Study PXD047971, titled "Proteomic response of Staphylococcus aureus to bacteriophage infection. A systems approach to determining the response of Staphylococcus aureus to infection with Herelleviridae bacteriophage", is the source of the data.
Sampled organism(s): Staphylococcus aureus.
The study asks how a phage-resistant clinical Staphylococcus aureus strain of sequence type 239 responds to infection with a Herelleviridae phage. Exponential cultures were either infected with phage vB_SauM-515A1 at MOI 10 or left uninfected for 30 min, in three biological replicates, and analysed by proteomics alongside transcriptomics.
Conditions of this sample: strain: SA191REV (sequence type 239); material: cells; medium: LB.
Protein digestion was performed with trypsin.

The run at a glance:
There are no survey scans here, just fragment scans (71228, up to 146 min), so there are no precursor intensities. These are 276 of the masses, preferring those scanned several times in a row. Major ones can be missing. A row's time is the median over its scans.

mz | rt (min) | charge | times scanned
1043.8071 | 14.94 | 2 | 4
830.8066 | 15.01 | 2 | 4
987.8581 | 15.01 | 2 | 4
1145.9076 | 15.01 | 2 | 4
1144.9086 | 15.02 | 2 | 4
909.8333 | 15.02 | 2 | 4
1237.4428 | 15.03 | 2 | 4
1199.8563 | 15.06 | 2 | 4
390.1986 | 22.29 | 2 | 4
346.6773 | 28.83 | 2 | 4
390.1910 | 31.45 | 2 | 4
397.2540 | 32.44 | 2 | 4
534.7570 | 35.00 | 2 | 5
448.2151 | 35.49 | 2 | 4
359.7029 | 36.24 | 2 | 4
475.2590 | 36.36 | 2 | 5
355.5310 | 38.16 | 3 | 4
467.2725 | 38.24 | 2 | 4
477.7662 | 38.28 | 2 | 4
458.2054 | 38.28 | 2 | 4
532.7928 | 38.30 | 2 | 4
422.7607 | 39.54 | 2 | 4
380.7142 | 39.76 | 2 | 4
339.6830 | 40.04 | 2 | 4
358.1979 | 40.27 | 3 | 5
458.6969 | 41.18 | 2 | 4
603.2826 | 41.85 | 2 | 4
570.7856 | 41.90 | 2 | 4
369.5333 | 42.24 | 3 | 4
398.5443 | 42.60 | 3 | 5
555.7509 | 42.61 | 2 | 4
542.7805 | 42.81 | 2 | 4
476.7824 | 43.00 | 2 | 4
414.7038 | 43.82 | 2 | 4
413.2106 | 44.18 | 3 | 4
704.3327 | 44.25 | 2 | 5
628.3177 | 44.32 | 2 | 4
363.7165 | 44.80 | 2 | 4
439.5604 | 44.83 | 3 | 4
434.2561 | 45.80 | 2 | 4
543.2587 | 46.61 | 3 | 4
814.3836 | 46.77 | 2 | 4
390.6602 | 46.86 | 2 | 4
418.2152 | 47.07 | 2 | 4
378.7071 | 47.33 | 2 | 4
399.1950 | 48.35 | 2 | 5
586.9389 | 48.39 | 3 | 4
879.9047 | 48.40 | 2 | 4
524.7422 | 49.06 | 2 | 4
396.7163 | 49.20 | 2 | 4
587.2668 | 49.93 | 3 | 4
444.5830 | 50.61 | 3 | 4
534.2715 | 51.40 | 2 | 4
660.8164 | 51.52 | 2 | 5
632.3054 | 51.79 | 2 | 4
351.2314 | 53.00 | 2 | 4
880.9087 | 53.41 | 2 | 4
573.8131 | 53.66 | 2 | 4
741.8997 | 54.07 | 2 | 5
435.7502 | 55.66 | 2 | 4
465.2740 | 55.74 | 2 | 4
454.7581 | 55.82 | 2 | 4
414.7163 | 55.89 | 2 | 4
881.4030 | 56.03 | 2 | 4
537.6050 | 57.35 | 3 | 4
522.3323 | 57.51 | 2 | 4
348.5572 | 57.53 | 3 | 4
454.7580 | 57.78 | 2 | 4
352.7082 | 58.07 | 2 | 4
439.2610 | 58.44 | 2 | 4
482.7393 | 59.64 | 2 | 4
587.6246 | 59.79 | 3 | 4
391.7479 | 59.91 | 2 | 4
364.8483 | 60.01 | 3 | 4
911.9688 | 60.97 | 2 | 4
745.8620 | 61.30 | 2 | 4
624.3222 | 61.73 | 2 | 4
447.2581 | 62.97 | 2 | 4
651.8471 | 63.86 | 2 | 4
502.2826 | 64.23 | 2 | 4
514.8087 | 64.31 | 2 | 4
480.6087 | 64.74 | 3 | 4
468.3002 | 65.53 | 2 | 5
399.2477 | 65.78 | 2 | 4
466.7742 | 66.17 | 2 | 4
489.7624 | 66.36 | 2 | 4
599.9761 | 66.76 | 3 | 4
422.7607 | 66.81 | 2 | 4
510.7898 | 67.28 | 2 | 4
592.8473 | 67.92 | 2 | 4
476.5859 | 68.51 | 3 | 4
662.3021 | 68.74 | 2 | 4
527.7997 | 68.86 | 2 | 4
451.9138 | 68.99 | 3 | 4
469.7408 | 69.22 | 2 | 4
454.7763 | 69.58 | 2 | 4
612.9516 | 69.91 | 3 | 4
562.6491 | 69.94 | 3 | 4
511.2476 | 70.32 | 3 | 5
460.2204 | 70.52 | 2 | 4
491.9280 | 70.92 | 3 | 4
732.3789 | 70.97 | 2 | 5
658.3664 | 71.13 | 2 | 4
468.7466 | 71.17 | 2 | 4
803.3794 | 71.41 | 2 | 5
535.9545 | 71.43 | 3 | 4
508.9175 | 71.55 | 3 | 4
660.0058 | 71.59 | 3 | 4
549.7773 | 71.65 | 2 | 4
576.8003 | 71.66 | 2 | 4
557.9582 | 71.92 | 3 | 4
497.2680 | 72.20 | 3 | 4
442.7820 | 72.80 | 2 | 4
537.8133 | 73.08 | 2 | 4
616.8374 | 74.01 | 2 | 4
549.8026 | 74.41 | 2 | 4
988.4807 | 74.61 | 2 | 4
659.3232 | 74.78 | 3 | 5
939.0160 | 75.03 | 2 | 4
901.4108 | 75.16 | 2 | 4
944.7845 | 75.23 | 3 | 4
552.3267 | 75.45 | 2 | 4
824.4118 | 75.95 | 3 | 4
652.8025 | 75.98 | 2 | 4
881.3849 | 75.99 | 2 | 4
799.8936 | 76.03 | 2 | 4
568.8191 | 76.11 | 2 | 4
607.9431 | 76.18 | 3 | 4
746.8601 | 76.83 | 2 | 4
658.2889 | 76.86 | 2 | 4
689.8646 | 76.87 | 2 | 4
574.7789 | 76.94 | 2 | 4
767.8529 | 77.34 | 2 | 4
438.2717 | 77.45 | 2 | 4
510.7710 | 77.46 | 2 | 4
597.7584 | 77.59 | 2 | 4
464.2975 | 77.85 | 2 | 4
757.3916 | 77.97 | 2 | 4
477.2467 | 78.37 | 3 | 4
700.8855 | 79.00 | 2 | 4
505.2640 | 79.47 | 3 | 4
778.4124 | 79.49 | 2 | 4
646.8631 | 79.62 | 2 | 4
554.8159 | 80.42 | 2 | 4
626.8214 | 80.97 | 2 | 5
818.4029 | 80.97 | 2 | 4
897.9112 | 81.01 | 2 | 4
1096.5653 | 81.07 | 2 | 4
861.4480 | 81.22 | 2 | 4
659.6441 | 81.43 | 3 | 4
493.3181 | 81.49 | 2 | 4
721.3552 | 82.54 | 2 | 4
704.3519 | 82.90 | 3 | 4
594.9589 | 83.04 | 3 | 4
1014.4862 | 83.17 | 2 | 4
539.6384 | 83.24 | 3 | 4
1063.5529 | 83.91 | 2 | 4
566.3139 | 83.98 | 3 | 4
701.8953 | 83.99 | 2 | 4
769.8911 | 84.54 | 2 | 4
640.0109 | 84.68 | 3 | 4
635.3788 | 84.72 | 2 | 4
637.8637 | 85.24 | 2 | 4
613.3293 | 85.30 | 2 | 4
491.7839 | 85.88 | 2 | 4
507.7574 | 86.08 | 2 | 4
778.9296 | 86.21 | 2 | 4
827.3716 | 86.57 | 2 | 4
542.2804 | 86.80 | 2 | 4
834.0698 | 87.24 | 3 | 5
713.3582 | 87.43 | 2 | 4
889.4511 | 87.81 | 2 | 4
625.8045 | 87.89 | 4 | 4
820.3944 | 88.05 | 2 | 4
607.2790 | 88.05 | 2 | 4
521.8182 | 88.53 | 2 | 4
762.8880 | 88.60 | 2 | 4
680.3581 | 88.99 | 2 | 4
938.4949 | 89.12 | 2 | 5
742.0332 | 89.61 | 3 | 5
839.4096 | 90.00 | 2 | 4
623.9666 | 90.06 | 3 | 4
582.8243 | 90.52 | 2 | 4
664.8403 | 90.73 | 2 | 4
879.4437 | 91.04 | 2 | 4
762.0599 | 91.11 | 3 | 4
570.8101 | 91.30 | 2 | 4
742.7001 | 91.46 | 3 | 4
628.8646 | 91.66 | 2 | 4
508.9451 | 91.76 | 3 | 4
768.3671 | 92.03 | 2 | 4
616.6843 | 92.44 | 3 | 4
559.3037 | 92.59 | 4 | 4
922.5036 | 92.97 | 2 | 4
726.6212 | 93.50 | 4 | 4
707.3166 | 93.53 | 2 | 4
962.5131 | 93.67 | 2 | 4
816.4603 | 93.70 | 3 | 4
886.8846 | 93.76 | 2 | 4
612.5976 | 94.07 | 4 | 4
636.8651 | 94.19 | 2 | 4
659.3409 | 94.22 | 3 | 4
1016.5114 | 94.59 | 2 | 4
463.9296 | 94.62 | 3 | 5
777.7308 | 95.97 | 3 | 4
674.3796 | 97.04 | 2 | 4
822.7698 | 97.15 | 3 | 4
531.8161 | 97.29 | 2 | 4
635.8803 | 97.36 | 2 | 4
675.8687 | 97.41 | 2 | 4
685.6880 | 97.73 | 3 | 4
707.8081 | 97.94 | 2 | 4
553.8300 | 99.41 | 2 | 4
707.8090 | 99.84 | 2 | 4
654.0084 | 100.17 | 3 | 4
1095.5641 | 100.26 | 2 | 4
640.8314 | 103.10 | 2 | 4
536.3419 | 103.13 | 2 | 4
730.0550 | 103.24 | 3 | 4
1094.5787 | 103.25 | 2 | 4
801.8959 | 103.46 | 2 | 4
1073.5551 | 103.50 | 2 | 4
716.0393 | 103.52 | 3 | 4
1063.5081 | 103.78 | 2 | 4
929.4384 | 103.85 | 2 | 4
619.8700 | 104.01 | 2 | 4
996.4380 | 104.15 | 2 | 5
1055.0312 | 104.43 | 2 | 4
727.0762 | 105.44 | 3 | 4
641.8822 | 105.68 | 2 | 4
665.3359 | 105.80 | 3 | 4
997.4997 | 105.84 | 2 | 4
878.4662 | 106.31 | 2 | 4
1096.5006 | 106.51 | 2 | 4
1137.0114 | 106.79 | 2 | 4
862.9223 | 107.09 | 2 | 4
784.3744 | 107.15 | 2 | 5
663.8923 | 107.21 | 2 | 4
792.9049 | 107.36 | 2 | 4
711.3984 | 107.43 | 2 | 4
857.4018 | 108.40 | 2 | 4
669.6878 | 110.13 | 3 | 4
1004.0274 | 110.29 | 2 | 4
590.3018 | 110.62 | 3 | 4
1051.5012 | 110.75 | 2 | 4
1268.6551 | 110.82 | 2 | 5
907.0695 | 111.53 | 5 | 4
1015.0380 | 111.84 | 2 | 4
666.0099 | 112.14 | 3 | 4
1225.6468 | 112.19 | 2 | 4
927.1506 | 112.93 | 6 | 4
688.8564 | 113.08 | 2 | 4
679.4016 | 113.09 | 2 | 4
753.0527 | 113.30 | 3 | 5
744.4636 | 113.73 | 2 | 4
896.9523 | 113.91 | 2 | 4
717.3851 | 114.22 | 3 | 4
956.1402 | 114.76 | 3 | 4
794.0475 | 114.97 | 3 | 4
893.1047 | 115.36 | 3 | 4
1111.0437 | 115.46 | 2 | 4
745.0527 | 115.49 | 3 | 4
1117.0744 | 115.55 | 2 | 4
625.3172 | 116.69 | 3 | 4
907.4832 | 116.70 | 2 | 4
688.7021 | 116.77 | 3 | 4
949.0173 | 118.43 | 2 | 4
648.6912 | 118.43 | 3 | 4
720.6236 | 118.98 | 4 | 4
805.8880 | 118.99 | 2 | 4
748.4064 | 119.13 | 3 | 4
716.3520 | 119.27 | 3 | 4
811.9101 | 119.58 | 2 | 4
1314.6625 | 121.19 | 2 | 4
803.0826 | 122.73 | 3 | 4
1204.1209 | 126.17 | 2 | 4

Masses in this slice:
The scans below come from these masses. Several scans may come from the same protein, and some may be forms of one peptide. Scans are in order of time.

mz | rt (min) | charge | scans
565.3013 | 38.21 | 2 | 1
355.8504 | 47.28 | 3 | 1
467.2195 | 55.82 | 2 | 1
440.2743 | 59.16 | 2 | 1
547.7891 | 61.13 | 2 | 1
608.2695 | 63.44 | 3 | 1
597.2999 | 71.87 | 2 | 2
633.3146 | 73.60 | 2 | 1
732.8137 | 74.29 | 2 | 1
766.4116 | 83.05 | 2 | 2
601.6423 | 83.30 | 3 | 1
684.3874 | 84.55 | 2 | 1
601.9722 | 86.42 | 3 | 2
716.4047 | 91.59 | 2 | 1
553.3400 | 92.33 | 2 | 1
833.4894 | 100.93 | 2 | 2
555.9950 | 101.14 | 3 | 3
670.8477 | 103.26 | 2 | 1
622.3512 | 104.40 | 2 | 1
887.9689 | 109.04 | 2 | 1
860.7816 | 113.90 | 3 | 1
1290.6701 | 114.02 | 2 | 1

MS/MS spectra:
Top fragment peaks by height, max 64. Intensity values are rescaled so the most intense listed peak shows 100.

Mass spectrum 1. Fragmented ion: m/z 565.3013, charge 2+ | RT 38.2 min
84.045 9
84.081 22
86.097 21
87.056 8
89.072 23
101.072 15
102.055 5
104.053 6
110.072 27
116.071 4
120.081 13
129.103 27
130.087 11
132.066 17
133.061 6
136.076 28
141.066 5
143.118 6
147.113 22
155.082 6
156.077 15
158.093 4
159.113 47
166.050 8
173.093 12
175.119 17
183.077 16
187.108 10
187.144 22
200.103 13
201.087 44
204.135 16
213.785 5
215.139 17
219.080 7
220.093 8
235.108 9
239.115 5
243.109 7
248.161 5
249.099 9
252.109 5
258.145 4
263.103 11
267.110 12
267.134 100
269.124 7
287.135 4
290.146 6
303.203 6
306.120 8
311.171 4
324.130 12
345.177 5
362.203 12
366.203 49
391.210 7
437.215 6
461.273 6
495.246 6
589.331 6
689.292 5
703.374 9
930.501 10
Call: AQGGINGAVNTK [firm, 99%]
What each peak is:
y(1)-H2O	129.10
imm K-NH3	84.08
y(1)	147.11
imm L/I	86.10
b(2)-NH3	183.08
imm Q	101.07
b(2)	200.10
y(3)	362.20
y(1)-NH3	130.09
y(10)	930.50
y(7)	703.37
imm Q-NH3	84.05
imm N	87.06
y(6)	589.33
y(4)	461.27
y(2)	248.16
y(3)-NH3	345.18
b(3)-H2O	239.12

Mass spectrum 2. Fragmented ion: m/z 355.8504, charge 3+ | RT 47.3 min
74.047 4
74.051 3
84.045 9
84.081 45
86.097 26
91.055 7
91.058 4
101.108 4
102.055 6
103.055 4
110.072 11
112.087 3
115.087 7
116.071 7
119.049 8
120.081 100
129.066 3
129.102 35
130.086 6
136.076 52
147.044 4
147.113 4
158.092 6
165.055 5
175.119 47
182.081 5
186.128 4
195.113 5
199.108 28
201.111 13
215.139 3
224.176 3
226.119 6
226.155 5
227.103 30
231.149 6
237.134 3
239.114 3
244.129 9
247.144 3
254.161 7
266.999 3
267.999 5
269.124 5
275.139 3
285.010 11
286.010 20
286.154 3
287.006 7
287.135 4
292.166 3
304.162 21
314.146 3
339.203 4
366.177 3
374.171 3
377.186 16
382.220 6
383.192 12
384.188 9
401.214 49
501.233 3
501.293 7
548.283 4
Call: YKPEFPER [firm, 98%]
What each peak is:
imm F	120.08
imm Y	136.08
y(3)	401.21
y(1)	175.12
imm K-NH3	84.08
int PE	227.10
int PE-CO	199.11
y(2)	304.16
y(3)^2	201.11
y(3)-NH3	384.19
imm E-H2O	84.05
y(1)-NH3	158.09
imm E	102.06
b(3)^2	195.11
int KP	226.16
y(4)	548.28
imm K	101.11
y(2)-NH3	287.14
b(2)	292.17
y(2)-H2O	286.15
imm R-NH3	112.09
b(2)-NH3	275.14
int PEF	374.17
b(4)-NH3	501.23

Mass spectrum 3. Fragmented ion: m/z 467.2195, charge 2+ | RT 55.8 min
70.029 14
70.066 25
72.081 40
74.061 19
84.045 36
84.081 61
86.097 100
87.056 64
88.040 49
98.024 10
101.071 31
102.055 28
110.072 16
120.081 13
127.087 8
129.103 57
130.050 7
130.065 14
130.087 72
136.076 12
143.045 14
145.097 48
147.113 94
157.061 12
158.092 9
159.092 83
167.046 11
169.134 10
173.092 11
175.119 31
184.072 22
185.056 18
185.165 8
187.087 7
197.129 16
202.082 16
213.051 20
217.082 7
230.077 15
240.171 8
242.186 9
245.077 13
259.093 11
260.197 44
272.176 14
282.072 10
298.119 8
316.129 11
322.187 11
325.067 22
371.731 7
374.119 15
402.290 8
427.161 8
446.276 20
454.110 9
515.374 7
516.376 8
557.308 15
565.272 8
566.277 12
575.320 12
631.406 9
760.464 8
Call: NDEEWLK [firm, 99%]
What each peak is:
imm L/I	86.10
y(1)	147.11
imm W	159.09
y(1)-NH3	130.09
a(1)	87.06
imm K-NH3	84.08
y(1)-H2O	129.10
imm D	88.04
y(2)	260.20
imm E-H2O	84.05
imm E	102.06
y(3)	446.28
b(2)-NH3	213.05
a(2)	202.08
y(4)-H2O	557.31
b(2)	230.08
int DEE	374.12
y(4)	575.32
y(2)-H2O	242.19

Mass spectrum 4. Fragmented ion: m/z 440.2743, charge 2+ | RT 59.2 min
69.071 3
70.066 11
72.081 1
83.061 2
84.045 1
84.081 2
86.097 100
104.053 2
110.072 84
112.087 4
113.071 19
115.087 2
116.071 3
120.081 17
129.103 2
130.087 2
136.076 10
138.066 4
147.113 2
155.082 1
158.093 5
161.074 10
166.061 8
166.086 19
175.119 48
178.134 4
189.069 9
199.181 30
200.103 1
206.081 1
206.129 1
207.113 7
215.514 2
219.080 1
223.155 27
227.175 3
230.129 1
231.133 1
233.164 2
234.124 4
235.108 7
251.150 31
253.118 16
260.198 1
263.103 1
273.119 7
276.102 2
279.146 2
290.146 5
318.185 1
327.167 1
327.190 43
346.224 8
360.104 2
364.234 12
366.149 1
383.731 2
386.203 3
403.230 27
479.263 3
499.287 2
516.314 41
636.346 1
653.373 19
Call: IIHLLDR [firm, 99%]
What each peak is:
imm L/I	86.10
imm H	110.07
y(1)	175.12
y(5)^2	327.19
y(4)	516.31
int IH	251.15
a(2)	199.18
y(3)	403.23
int IH-CO	223.16
y(5)	653.37
b(3)	364.23
b(3)-H2O	346.22
y(2)-NH3	273.12
y(2)	290.15
y(1)-NH3	158.09
imm R-NH3	112.09
b(2)	227.18
int HLLD	479.26
y(3)-NH3	386.20
y(6)^2	383.73
y(4)-NH3	499.29
y(5)-NH3	636.35
y(5)-H2O^2	318.19

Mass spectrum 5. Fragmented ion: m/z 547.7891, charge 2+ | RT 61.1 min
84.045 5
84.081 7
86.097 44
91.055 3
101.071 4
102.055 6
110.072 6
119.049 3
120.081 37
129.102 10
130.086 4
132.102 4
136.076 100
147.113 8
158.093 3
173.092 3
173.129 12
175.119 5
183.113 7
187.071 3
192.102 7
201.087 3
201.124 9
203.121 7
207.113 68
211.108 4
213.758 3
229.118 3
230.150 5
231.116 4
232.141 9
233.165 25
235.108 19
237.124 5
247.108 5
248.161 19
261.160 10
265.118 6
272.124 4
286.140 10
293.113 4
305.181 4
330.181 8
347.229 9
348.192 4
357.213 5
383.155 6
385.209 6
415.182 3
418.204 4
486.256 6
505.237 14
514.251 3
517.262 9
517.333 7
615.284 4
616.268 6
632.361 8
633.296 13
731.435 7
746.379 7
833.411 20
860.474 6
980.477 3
Call: SFEVDGLVTK [tentative, 55%] / AYEVDGLVTK [speculative, 35%]
Another sequence also explains some of the peaks.
What each peak is, assuming the first:
a(2)	207.11
imm L/I	86.10
imm F	120.08
b(2)	235.11
y(2)	248.16
y(1)-H2O	129.10
int DGL	286.14
y(3)	347.23
y(6)	632.36
y(1)	147.11
y(7)	731.44
imm K-NH3	84.08
y(5)	517.33
int VDGL	385.21
y(8)	860.47
imm E	102.06
y(7)-H2O^2	357.21
imm E-H2O	84.05
y(2)-H2O	230.15
y(1)-NH3	130.09
int VDG	272.12

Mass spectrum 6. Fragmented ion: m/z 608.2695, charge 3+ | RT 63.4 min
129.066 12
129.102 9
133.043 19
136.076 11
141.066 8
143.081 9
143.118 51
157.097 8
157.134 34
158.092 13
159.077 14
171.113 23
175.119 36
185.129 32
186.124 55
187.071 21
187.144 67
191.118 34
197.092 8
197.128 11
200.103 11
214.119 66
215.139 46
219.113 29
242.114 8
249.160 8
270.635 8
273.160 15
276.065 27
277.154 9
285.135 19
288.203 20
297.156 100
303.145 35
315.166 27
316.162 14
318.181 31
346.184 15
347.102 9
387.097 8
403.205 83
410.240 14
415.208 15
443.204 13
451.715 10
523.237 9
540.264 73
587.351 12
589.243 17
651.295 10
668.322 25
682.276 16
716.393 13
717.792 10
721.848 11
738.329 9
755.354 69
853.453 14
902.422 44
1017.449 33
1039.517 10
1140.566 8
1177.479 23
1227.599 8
Call: GLFAAGEC[+57.0215]DFSQHGGNR [firm, 99%]
What each peak is:
y(4)	403.21
y(5)	540.26
y(7)	755.35
a(2)	143.12
y(8)	902.42
y(1)	175.12
int FA-CO	191.12
y(9)	1017.45
b(3)	318.18
int FA	219.11
int C[+57.0215]D	276.07
y(6)	668.32
b(2)	171.11
y(10)	1177.48
int GE	187.07
imm C(cam)	133.04
y(10)^2	589.24
y(12)^2	682.28
y(3)	346.18
int GE-CO	159.08
y(1)-NH3	158.09
y(8)-NH3^2	443.20
int AG	129.07
int AAG	200.10
y(6)-NH3	651.30
y(13)^2	717.79
y(8)^2	451.72
y(5)-NH3	523.24
int AA	143.08
int GEC[+57.0215]	347.10
y(7)-NH3	738.33
y(5)^2	270.64
Likely also present: ALVPSGASTGEHEAVELR/3 at m/z 608.31, with b(2) 185.13, y(2) 288.20, y(5) 587.35, y(6) 716.39, y(7) 853.45, y(9) 1039.52, y(10) 1140.57, y(11) 1227.60

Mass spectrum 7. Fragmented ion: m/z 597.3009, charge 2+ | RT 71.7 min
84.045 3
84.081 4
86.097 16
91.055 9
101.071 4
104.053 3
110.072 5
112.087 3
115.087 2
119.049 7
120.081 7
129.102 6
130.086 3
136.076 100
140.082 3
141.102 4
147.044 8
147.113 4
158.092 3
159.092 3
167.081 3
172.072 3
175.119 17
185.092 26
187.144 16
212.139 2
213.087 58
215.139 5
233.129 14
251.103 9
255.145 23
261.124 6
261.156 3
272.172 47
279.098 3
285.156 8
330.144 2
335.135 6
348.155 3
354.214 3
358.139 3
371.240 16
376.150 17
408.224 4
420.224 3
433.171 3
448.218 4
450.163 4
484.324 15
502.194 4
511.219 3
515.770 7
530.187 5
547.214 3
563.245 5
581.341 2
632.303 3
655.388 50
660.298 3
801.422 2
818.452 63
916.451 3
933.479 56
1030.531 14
Call: YPDYGNLVPR [firm, 99%]
What each peak is:
imm Y	136.08
y(7)	818.45
int PD	213.09
y(8)	933.48
y(6)	655.39
y(2)	272.17
int PD-CO	185.09
y(2)-NH3	255.15
y(1)	175.12
b(3)	376.15
y(3)	371.24
imm L/I	86.10
y(4)	484.32
a(2)	233.13
y(9)	1030.53
int DY-CO	251.10
int GNL	285.16
y(9)^2	515.77
b(2)	261.12
int YGN	335.14
int DYGN	450.16
int YGNL	448.22
int PDYGNL	660.30
imm R-NH3	112.09
int GN	172.07
int PDYG	433.17
int PDYGN	547.21
y(3)-NH3	354.21
b(3)-H2O	358.14
y(8)-NH3	916.45
a(3)	348.16
int DY	279.10
y(1)-NH3	158.09
y(5)-NH3	581.34
y(7)-NH3	801.42

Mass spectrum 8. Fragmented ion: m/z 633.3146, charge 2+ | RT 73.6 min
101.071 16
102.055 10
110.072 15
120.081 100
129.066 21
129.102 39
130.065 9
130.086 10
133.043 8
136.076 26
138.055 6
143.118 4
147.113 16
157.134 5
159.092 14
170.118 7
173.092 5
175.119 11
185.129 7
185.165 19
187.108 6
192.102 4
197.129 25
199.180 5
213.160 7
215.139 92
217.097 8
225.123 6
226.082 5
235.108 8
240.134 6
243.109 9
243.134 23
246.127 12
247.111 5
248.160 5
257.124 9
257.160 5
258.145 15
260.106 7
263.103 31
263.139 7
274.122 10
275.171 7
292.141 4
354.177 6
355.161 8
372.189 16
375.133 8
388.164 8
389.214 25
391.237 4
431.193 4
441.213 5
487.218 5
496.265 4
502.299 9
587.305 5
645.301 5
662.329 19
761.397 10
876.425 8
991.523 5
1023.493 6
Call: EIFDVC[+57.0215]INQK [firm, 99%]
What each peak is:
imm F	120.08
a(2)	215.14
y(1)-H2O	129.10
int FD	263.10
y(3)	389.21
b(2)	243.13
y(5)	662.33
b(3)-H2O	372.19
imm Q	101.07
y(1)	147.11
y(2)-NH3	258.15
int C[+57.0215]I-CO	246.13
y(6)	761.40
a(1)	102.06
y(1)-NH3	130.09
int C[+57.0215]I	274.12
y(4)	502.30
int NQ	243.11
int DVC[+57.0215]	375.13
imm C(cam)	133.04
int FD-CO	235.11
y(7)	876.43
int C[+57.0215]IN	388.16
int VC[+57.0215]	260.11
y(2)	275.17
y(8)	1023.49
b(2)-H2O	225.12
y(2)-H2O	257.16
y(5)-NH3	645.30
b(4)-H2O	487.22

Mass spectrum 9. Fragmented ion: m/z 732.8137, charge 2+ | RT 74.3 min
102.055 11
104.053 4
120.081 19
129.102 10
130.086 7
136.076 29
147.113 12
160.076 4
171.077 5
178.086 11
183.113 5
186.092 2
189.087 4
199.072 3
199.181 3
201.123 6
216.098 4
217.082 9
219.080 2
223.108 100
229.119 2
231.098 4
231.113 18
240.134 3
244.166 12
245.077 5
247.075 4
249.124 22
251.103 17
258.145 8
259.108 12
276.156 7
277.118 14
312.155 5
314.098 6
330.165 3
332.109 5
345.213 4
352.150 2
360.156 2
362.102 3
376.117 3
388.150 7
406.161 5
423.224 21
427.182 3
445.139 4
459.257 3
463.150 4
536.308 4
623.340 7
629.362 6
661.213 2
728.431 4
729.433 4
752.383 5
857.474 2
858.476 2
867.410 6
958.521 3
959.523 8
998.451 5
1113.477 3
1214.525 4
Call: SYTDMDESIFEK [firm, 99%]
What each peak is:
a(2)	223.11
imm Y	136.08
y(3)	423.22
imm F	120.08
b(2)	251.10
y(1)	147.11
imm E	102.06
y(1)-H2O	129.10
int TD	217.08
y(2)-H2O	258.15
y(1)-NH3	130.09
y(5)	623.34
y(2)	276.16
int DES-H2O	314.10
y(7)	867.41
int SI	201.12
int ESI-H2O	312.16
y(6)	752.38
y(8)	998.45
int DES	332.11
int DE	245.08
int SI-H2O	183.11
int DM	247.08
int TDMD	463.15
y(4)	536.31
imm M	104.05
y(10)	1214.53
int TD-CO	189.09
y(9)	1113.48
int ESI	330.17
int DMD	362.10
int MDE	376.12
int TD-H2O	199.07
int DM-CO	219.08
b(3)	352.15
Likely also present: EFEVTEVGINTPK/2 at m/z 731.87, with y(2) 244.17, b(2) 277.12, y(3) 345.21, b(3) 406.16, y(4) 459.26, y(6) 629.36, y(7) 728.43, y(8) 857.47, y(9) 958.52

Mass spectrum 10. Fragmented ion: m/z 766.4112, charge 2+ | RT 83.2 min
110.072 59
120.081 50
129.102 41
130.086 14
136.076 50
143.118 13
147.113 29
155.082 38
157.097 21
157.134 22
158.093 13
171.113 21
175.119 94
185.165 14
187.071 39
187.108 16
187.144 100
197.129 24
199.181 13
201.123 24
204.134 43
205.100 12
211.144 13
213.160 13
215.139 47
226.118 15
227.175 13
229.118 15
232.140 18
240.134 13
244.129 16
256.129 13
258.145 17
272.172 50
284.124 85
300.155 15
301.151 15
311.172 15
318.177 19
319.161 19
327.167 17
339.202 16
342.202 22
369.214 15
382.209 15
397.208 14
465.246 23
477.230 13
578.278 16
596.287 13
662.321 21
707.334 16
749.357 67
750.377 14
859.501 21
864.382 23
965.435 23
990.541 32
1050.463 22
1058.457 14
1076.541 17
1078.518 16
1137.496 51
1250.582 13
Call: ELGEIMTANVTVVR [good, 90%]
What each peak is:
y(1)	175.12
a(2)	215.14
y(9)	990.54
y(8)	859.50
b(3)	300.16
y(1)-NH3	158.09

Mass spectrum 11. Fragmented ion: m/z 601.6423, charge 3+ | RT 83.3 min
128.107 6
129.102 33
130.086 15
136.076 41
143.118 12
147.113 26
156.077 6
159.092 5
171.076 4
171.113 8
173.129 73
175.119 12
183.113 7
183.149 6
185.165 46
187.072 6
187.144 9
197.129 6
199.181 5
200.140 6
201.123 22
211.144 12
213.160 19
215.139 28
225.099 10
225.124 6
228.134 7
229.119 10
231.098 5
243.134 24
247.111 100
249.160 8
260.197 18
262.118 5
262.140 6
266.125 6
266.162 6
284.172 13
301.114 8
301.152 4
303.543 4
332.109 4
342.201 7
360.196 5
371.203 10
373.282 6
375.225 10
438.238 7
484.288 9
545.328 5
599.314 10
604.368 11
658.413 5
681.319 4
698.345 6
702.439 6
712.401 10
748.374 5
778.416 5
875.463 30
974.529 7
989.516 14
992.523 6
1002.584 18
Call: LGINGENMVYLDLSHK [firm, 99%]
What each peak is:
imm Y	136.08
y(1)-H2O	129.10
y(7)	875.46
y(1)	147.11
y(1)-NH3	130.09
y(2)	284.17
a(2)	143.12
y(5)	599.31
y(6)	712.40
y(3)	371.20
y(4)	484.29
int NGE	301.11
b(2)	171.11
int LDL	342.20
y(8)	974.53
y(7)^2	438.24
y(2)-H2O	266.16
b(7)	698.35
b(7)-NH3	681.32

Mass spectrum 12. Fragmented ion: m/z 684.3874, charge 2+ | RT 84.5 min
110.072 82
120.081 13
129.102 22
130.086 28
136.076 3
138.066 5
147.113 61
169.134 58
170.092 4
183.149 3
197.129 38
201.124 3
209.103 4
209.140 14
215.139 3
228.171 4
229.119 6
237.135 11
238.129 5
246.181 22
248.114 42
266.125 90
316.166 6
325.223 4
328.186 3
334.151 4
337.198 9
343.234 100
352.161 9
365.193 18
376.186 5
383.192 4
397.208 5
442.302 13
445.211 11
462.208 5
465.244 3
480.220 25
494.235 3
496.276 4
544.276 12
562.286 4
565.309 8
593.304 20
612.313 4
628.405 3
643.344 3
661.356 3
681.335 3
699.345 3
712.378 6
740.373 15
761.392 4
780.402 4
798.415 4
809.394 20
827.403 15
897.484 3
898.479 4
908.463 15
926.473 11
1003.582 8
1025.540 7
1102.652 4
Call: GAHVDLFSVVPVK [firm, 99%]
What each peak is:
y(3)	343.23
b(3)	266.13
imm H	110.07
y(1)	147.11
int VP-CO	169.13
b(3)-H2O	248.11
int VP	197.13
y(1)-NH3	130.09
b(5)	480.22
y(2)	246.18
y(1)-H2O	129.10
b(8)-H2O	809.39
b(6)	593.30
b(4)	365.19
b(7)	740.37
b(8)	827.40
b(9)-H2O	908.46
int HV-CO	209.14
y(4)	442.30
imm F	120.08
b(9)	926.47
int HV	237.14
int HVD	352.16
a(4)	337.20
a(6)	565.31
y(9)	1003.58
b(10)	1025.54
int DL	229.12
a(7)	712.38
b(5)-H2O	462.21
int DLF	376.19
a(3)	238.13
int AH	209.10
y(3)-H2O	325.22
a(9)	898.48
y(10)	1102.65
y(2)-H2O	228.17
int VDL	328.19
int HVDL	465.24
y(6)	628.41
int DL-CO	201.12

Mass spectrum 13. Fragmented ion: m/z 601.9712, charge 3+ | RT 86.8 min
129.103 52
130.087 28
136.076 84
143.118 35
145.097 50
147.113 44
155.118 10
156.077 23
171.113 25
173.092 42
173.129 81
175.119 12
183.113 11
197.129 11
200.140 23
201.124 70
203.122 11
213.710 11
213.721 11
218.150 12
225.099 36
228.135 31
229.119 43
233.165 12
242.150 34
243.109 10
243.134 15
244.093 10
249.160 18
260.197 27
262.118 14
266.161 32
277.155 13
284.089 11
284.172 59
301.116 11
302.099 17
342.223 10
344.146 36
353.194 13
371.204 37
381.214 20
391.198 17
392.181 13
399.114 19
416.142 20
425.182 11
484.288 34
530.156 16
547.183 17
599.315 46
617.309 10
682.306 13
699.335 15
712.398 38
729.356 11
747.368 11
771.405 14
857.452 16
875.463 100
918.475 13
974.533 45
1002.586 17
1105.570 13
Compared with scan 11, this peptide measures about 0.99 Da heavier. Recurring here: that scan's y(1), y(2), y(3), y(4), y(5), y(6), y(7) and y(8). Moved by the same mass: that scan's b(7) to 699.34.
Call: LGIN[+0.9840]GENMVYLDLSHK [fair, 80%] / LGINGEN[+0.9840]MVYLDLSHK [speculative, 10%]
Too few site-determining ions to place the modification firmly.
What each peak is, assuming the first:
y(7)	875.46
imm Y	136.08
int LS-CO	173.13
int LS	201.12
y(2)	284.17
y(1)-H2O	129.10
y(5)	599.32
y(8)	974.53
y(1)	147.11
int IN[+0.9840]	229.12
y(6)	712.40
y(3)	371.20
int SH	225.10
a(2)	143.12
y(4)	484.29
y(2)-H2O	266.16
y(1)-NH3	130.09
b(2)	171.11
int N[+0.9840]GEN	416.14
b(4)-H2O	381.21
int YL-CO	249.16
int N[+0.9840]GE	302.10
y(7)-H2O	857.45
b(7)	699.34
y(9)	1105.57
b(7)-NH3	682.31
int YL	277.16
y(3)-H2O	353.19
int YLD	392.18
int LS-H2O	183.11
int GEN	301.12
int N[+0.9840]GE-H2O	284.09
int EN	244.09

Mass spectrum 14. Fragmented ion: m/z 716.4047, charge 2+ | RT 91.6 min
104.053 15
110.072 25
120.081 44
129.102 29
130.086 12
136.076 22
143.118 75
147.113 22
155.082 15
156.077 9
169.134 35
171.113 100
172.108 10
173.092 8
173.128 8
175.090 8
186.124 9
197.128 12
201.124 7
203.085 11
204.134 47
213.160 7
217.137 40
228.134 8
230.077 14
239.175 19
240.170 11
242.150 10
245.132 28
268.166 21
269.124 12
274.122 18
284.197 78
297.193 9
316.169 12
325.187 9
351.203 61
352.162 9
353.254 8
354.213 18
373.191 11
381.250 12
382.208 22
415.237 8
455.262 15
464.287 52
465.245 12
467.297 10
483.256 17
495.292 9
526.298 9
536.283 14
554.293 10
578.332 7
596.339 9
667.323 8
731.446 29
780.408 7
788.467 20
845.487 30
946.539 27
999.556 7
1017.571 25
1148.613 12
Call: AVIMATGGPGIIFGK [firm, 99%]
What each peak is:
b(2)	171.11
b(3)	284.20
a(2)	143.12
y(3)	351.20
y(4)	464.29
y(2)	204.13
imm F	120.08
int IM-CO	217.14
y(9)	845.49
y(1)-H2O	129.10
y(7)	731.45
int IM	245.13
y(10)	946.54
y(11)	1017.57
y(1)	147.11
int PGI	268.17
y(8)	788.47
int GP	155.08
imm M	104.05
int IMA	316.17
int PGII	381.25
y(1)-NH3	130.09
int GGPG	269.12
y(12)	1148.61
int MA	203.09
y(2)-H2O	186.12
int GPGI	325.19
b(4)	415.24
int AT	173.09
int MA-CO	175.09
int VI	213.16
b(9)-H2O	780.41
y(11)-H2O	999.56

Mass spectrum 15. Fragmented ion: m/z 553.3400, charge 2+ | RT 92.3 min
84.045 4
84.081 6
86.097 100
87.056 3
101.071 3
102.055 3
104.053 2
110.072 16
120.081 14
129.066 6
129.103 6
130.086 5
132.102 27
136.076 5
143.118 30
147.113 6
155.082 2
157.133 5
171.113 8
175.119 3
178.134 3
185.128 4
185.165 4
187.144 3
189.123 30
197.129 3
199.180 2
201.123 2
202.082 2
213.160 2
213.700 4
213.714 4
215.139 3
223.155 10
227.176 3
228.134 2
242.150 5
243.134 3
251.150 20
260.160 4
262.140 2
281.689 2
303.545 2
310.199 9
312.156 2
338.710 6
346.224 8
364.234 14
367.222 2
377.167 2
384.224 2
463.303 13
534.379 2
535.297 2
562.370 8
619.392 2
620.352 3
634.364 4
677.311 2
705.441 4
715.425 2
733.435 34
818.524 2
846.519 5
Call: HLIVVGGGLAGL [firm, 99%]
What each peak is:
imm L/I	86.10
b(8)	733.44
y(2)	189.12
y(1)	132.10
b(2)	251.15
imm H	110.07
b(3)	364.23
b(4)	463.30
a(2)	223.16
b(6)^2	310.20
y(2)-H2O	171.11
b(5)	562.37
b(3)-H2O	346.22
int AG	129.07
b(7)^2	338.71
y(3)-H2O	242.15
int LA-CO	157.13
b(9)	846.52
int LA	185.13
a(8)	705.44
y(3)	260.16
int IV-CO	185.17
int AG-CO	101.07
int LI	227.18
a(5)	534.38
int GGL	228.13
int LI-CO	199.18
b(8)-H2O	715.43
a(9)	818.52
int IV	213.16
b(6)	619.39
b(8)^2	367.22

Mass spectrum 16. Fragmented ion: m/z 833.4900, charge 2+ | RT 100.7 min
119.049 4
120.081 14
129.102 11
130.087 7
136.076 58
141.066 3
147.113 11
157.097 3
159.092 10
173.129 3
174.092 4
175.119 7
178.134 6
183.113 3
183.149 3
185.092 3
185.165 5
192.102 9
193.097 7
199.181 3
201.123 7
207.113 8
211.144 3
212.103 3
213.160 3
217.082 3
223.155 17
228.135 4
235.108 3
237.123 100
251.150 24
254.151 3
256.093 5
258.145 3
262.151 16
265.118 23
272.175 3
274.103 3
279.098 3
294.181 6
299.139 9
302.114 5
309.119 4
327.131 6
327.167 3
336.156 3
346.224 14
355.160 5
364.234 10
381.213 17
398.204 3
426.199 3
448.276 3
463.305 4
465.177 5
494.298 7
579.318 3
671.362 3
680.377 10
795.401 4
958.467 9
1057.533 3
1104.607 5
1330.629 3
Relative to scan 15, the neutral mass is about 560.30 Da heavier. Recurring here: scan 15's b(2), b(3) and b(4).
Call: HLIVVGGGLAGLMSTIK [good, 90%]
What each peak is:
b(2)	251.15
a(2)	223.16
b(3)-H2O	346.22
y(1)	147.11
y(1)-H2O	129.10
b(3)	364.23
y(1)-NH3	130.09
y(12)	1104.61
b(4)	463.31
y(5)	579.32
y(4)	448.28

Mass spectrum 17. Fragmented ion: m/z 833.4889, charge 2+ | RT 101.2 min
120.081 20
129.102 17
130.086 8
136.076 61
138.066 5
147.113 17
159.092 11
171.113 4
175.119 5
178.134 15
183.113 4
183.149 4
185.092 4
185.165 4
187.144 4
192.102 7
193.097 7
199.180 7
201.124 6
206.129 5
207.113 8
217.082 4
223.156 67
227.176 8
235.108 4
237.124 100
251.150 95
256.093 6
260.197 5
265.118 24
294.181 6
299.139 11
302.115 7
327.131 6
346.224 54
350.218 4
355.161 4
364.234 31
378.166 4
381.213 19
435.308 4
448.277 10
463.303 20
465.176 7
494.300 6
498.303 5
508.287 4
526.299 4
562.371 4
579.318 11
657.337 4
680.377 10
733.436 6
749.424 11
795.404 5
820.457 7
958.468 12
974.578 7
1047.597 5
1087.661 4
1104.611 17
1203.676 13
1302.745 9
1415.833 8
Same precursor as scan 16 and at about the same time. The peaks in common include scan 16's b(2), b(3), b(4), y(1), y(4), y(5) and y(12).
Call: HLIVVGGGLAGLMSTIK [firm, 99%]
What each peak is:
b(2)	251.15
a(2)	223.16
b(3)-H2O	346.22
b(3)	364.23
b(4)	463.30
y(1)-H2O	129.10
y(12)	1104.61
y(1)	147.11
y(13)	1203.68
y(5)	579.32
y(7)	749.42
y(4)	448.28
y(14)	1302.75
y(1)-NH3	130.09
y(15)	1415.83
int LI	227.18
b(11)	974.58
int LI-CO	199.18
y(8)	820.46
b(8)	733.44
y(11)	1047.60
y(2)	260.20
b(12)	1087.66
b(5)	562.37
int GL	171.11
a(4)	435.31

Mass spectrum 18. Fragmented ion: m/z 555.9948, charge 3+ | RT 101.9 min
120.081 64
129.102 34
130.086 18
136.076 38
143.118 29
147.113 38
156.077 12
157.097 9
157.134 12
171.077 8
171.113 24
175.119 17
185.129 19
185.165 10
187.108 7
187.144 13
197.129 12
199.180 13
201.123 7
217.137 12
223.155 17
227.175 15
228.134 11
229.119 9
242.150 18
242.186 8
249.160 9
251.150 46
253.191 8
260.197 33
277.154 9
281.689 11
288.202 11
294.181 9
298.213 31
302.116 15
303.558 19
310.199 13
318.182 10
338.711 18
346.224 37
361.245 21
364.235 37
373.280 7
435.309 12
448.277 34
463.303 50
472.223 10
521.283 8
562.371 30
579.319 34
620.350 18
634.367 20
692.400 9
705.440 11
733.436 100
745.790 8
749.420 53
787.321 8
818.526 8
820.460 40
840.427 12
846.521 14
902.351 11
The same neutral mass as scan 17, in a different charge state. Shared peaks include that scan's b(5), b(8), y(1), y(2), y(4), y(5), y(7) and y(8).
Call: HLIVVGGGLAGLMSTIK [firm, 99%]
What each peak is:
b(8)	733.44
y(7)	749.42
b(4)	463.30
b(2)	251.15
y(8)	820.46
y(1)	147.11
b(3)	364.24
b(3)-H2O	346.22
y(1)-H2O	129.10
y(4)	448.28
y(5)	579.32
y(2)	260.20
b(5)	562.37
int GL-CO	143.12
int GL	171.11
y(3)	361.25
int LA	185.13
b(7)^2	338.71
y(1)-NH3	130.09
int GLA	242.15
a(2)	223.16
int LI	227.18
b(9)	846.52
int LI-CO	199.18
b(6)^2	310.20
int LA-CO	157.13
a(4)	435.31
b(5)^2	281.69
a(8)	705.44
int GGL	228.13
y(6)	692.40
int VG	157.10
y(2)-H2O	242.19
a(9)	818.53

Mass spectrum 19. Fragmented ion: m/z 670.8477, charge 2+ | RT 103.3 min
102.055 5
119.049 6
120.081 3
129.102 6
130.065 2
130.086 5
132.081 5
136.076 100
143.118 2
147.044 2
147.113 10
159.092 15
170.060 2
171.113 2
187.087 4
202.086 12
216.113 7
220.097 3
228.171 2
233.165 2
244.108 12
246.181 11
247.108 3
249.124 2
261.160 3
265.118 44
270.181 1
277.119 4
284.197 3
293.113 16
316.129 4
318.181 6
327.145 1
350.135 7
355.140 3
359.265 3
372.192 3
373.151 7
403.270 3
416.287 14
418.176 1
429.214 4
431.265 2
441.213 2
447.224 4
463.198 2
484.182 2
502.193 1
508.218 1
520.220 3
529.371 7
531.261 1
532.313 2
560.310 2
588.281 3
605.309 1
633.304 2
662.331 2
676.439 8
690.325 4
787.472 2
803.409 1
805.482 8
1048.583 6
Call: YEGWEFLGIVK [firm, 99%]
What each peak is:
imm Y	136.08
a(2)	265.12
b(2)	293.11
imm W	159.09
y(4)	416.29
int GW	244.11
y(2)	246.18
y(1)	147.11
y(6)	676.44
y(7)	805.48
int EGW	373.15
y(5)	529.37
int GW-CO	216.11
b(3)	350.14
y(1)-H2O	129.10
y(9)	1048.58
int FLG	318.18
imm E	102.06
y(1)-NH3	130.09
int EFLG	447.22
int WE	316.13
int EF	277.12
int LGI	284.20
int GWEF	520.22
y(3)	359.27
imm F	120.08
int EGW-H2O	355.14
int FL	261.16
int EF-CO	249.12
int LG	171.11
y(2)-H2O	228.17
parent-NH3^2	662.33
int LG-CO	143.12
int FLGI	431.27
int WEF	463.20
int FL-CO	233.17
y(7)-H2O	787.47
int GIV	270.18
int EGWE	502.19

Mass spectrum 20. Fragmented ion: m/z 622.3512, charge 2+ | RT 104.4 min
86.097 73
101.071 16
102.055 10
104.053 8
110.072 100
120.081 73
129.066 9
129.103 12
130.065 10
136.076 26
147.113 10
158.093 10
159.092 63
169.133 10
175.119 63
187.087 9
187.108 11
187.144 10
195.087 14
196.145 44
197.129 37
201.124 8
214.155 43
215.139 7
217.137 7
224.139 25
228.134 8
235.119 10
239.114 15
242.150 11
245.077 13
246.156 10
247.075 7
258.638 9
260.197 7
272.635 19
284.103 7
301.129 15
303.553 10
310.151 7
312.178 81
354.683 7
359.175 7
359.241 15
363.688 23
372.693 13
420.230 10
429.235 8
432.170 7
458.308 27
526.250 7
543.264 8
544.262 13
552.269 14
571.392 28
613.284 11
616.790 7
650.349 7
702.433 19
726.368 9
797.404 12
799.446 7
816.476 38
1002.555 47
Call: QLWNMLVLAR [firm, 99%]
What each peak is:
imm L/I	86.10
y(1)	175.12
imm W	159.09
y(8)	1002.56
a(2)	214.16
y(7)	816.48
y(5)	571.39
y(4)	458.31
b(2)-H2O	224.14
y(6)	702.43
a(1)	101.07
y(3)	359.24
b(2)	242.15
y(2)	246.16
y(1)-NH3	158.09
imm M	104.05
int NML	359.18
y(7)-NH3	799.45
int WNM	432.17
Likely also present: HTAPHVTLMDEIDVQALWDHR/4 at m/z 621.81, with b(2) 239.11, b(3) 310.15, y(2) 312.18, b(5) 544.26, y(4) 613.28, y(5) 726.37, y(6) 797.40

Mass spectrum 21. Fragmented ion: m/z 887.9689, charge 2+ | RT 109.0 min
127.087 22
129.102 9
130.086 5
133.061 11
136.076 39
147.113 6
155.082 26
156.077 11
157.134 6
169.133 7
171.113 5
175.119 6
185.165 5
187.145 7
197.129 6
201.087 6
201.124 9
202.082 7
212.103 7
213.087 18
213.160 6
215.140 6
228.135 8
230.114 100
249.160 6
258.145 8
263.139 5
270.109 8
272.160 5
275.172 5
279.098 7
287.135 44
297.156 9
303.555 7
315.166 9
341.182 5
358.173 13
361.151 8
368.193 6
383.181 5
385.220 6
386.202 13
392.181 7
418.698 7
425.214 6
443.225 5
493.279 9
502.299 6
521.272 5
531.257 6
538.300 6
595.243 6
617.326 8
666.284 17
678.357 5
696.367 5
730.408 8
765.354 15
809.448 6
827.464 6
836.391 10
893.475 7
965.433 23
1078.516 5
Call: LGANSLLSAIYGGTVAGPN [good, 90%]
What each peak is:
y(2)	230.11
y(3)	287.14
imm Y	136.08
y(2)-NH3	213.09
y(4)	358.17
int ANSL	386.20
y(1)	133.06
int NSL	315.17
int NSL-H2O	297.16
int VAG	228.14
y(3)-NH3	270.11
int GTV	258.15
y(2)-H2O	212.10
b(9)	827.46
b(5)-H2O	425.21
b(9)-H2O	809.45
b(6)-H2O	538.30
b(5)	443.23
b(2)	171.11
int LSA	272.16

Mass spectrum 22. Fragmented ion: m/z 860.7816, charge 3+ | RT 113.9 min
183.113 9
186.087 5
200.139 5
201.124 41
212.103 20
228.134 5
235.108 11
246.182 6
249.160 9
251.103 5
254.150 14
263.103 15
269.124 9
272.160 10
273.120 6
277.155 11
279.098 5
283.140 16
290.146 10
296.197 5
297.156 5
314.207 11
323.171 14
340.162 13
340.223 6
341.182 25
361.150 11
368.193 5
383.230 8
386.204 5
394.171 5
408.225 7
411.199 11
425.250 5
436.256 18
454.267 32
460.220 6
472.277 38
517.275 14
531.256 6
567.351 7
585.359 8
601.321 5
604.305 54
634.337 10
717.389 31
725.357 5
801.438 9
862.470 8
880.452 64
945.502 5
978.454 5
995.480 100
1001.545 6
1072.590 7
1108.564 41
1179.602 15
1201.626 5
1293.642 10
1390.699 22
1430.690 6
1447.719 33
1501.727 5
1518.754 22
Call: SLLSAIYGGTVAGPNAIDYISNIDR [firm, 99%]
What each peak is:
y(8)	995.48
y(7)	880.45
y(5)	604.31
b(2)	201.12
y(9)	1108.56
b(5)	472.28
y(13)	1447.72
b(5)-H2O	454.27
y(6)	717.39
y(12)	1390.70
y(14)	1518.75
int PN	212.10
int PNA	283.14
y(10)	1179.60
y(4)	517.28
int LSA-H2O	254.15
int AGPN	340.16
b(3)	314.21
int IY	277.16
int LSA	272.16
y(2)	290.15
y(11)	1293.64
int IY-CO	249.16
int GPN	269.12
b(2)-H2O	183.11
b(6)	585.36
b(4)-H2O	383.23
b(9)	862.47
b(6)-H2O	567.35
y(2)-NH3	273.12
y(13)-NH3	1430.69
b(3)-H2O	296.20
int NA	186.09
y(8)-NH3	978.45
int NI-CO	200.14
int DY-CO	251.10
y(3)-NH3	386.20
y(14)-NH3	1501.73
b(10)-H2O	945.50
int DY	279.10
int NI	228.13

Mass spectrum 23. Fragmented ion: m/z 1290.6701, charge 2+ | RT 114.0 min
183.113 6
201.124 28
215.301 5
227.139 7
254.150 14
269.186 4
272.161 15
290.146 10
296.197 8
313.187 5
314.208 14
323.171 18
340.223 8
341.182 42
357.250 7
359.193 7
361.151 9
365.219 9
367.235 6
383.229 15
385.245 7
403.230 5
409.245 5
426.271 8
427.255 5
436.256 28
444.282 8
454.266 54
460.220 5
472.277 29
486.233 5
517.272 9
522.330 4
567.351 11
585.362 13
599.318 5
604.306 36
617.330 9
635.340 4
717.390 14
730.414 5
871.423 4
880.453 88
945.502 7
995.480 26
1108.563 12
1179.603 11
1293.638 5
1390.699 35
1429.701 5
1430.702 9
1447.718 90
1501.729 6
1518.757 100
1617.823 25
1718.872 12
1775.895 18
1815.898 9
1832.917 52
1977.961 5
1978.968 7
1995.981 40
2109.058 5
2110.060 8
The same neutral mass as scan 22, in a different charge state and at about the same time. The peaks in common include scan 22's y(7), y(8), y(9), y(10), y(11), y(12), y(13) and y(14).
Call: SLLSAIYGGTVAGPNAIDYISNIDR [firm, 99%]
What each peak is:
y(14)	1518.76
y(13)	1447.72
y(7)	880.45
b(5)-H2O	454.27
y(18)	1832.92
y(19)	1995.98
y(5)	604.31
y(12)	1390.70
b(5)	472.28
b(2)	201.12
y(8)	995.48
y(15)	1617.82
y(17)	1775.90
int LSA	272.16
b(4)-H2O	383.23
int LSA-H2O	254.15
y(6)	717.39
b(3)	314.21
b(6)	585.36
y(16)	1718.87
y(9)	1108.56
b(6)-H2O	567.35
y(10)	1179.60
y(2)	290.15
y(4)	517.27
y(13)-NH3	1430.70
y(18)-NH3	1815.90
b(3)-H2O	296.20
y(20) M+1	2110.06
a(5)	444.28
y(19)-NH3	1978.97
b(10)-H2O	945.50
int LLSA	385.25
y(14)-NH3	1501.73
b(2)-H2O	183.11
y(20)	2109.06
y(13)-H2O	1429.70
y(19)-H2O	1977.96
y(3)	403.23
b(7)-H2O	730.41
y(11)	1293.64

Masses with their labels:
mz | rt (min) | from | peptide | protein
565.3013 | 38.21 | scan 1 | AQGGINGAVNTK | sdhA
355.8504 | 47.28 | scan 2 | YKPEFPER | sdhA
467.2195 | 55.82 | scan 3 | NDEEWLK | sdhA
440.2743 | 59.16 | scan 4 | IIHLLDR | sdhA
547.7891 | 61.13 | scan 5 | SFEVDGLVTK (uncertain) | -
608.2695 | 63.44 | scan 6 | GLFAAGEC[+57.0215]DFSQHGGNR | sdhA
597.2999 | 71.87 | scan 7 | YPDYGNLVPR | sdhA
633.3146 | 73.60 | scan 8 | EIFDVC[+57.0215]INQK | sdhA
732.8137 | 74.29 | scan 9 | SYTDMDESIFEK | sdhA
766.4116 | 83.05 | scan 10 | ELGEIMTANVTVVR | sdhA
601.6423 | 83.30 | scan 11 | LGINGENMVYLDLSHK | sdhA
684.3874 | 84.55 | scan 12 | GAHVDLFSVVPVK | sdhA
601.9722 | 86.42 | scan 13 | LGIN[+0.9840]GENMVYLDLSHK (site uncertain) | sdhA
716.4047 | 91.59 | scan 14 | AVIMATGGPGIIFGK | sdhA
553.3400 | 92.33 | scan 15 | HLIVVGGGLAGL | sdhA
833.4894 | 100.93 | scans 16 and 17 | HLIVVGGGLAGLMSTIK | sdhA
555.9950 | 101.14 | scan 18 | HLIVVGGGLAGLMSTIK | sdhA
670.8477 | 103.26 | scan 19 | YEGWEFLGIVK | sdhA
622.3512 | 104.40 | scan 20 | QLWNMLVLAR | sdhA
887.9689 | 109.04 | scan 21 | LGANSLLSAIYGGTVAGPN | sdhA
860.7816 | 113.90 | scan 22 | SLLSAIYGGTVAGPNAIDYISNIDR | sdhA
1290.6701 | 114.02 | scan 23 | SLLSAIYGGTVAGPNAIDYISNIDR | sdhA

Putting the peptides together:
- Scans 1, 2, 3, 4, 6, 7, 8, 9, 10, 11, 12, 13, 14, 15, 16, 17, 18, 19, 20, 21, 22 and 23: 18 peptides of succinate dehydrogenase (sdhA, A0A844R4Z4). These scans cover residues 5-21, 26-38, 45-56, 106-112, 169-179, 205-219, 290-299, 305-330, 384-441, 468-481, 521-530 and 547-561 of its 602 residues.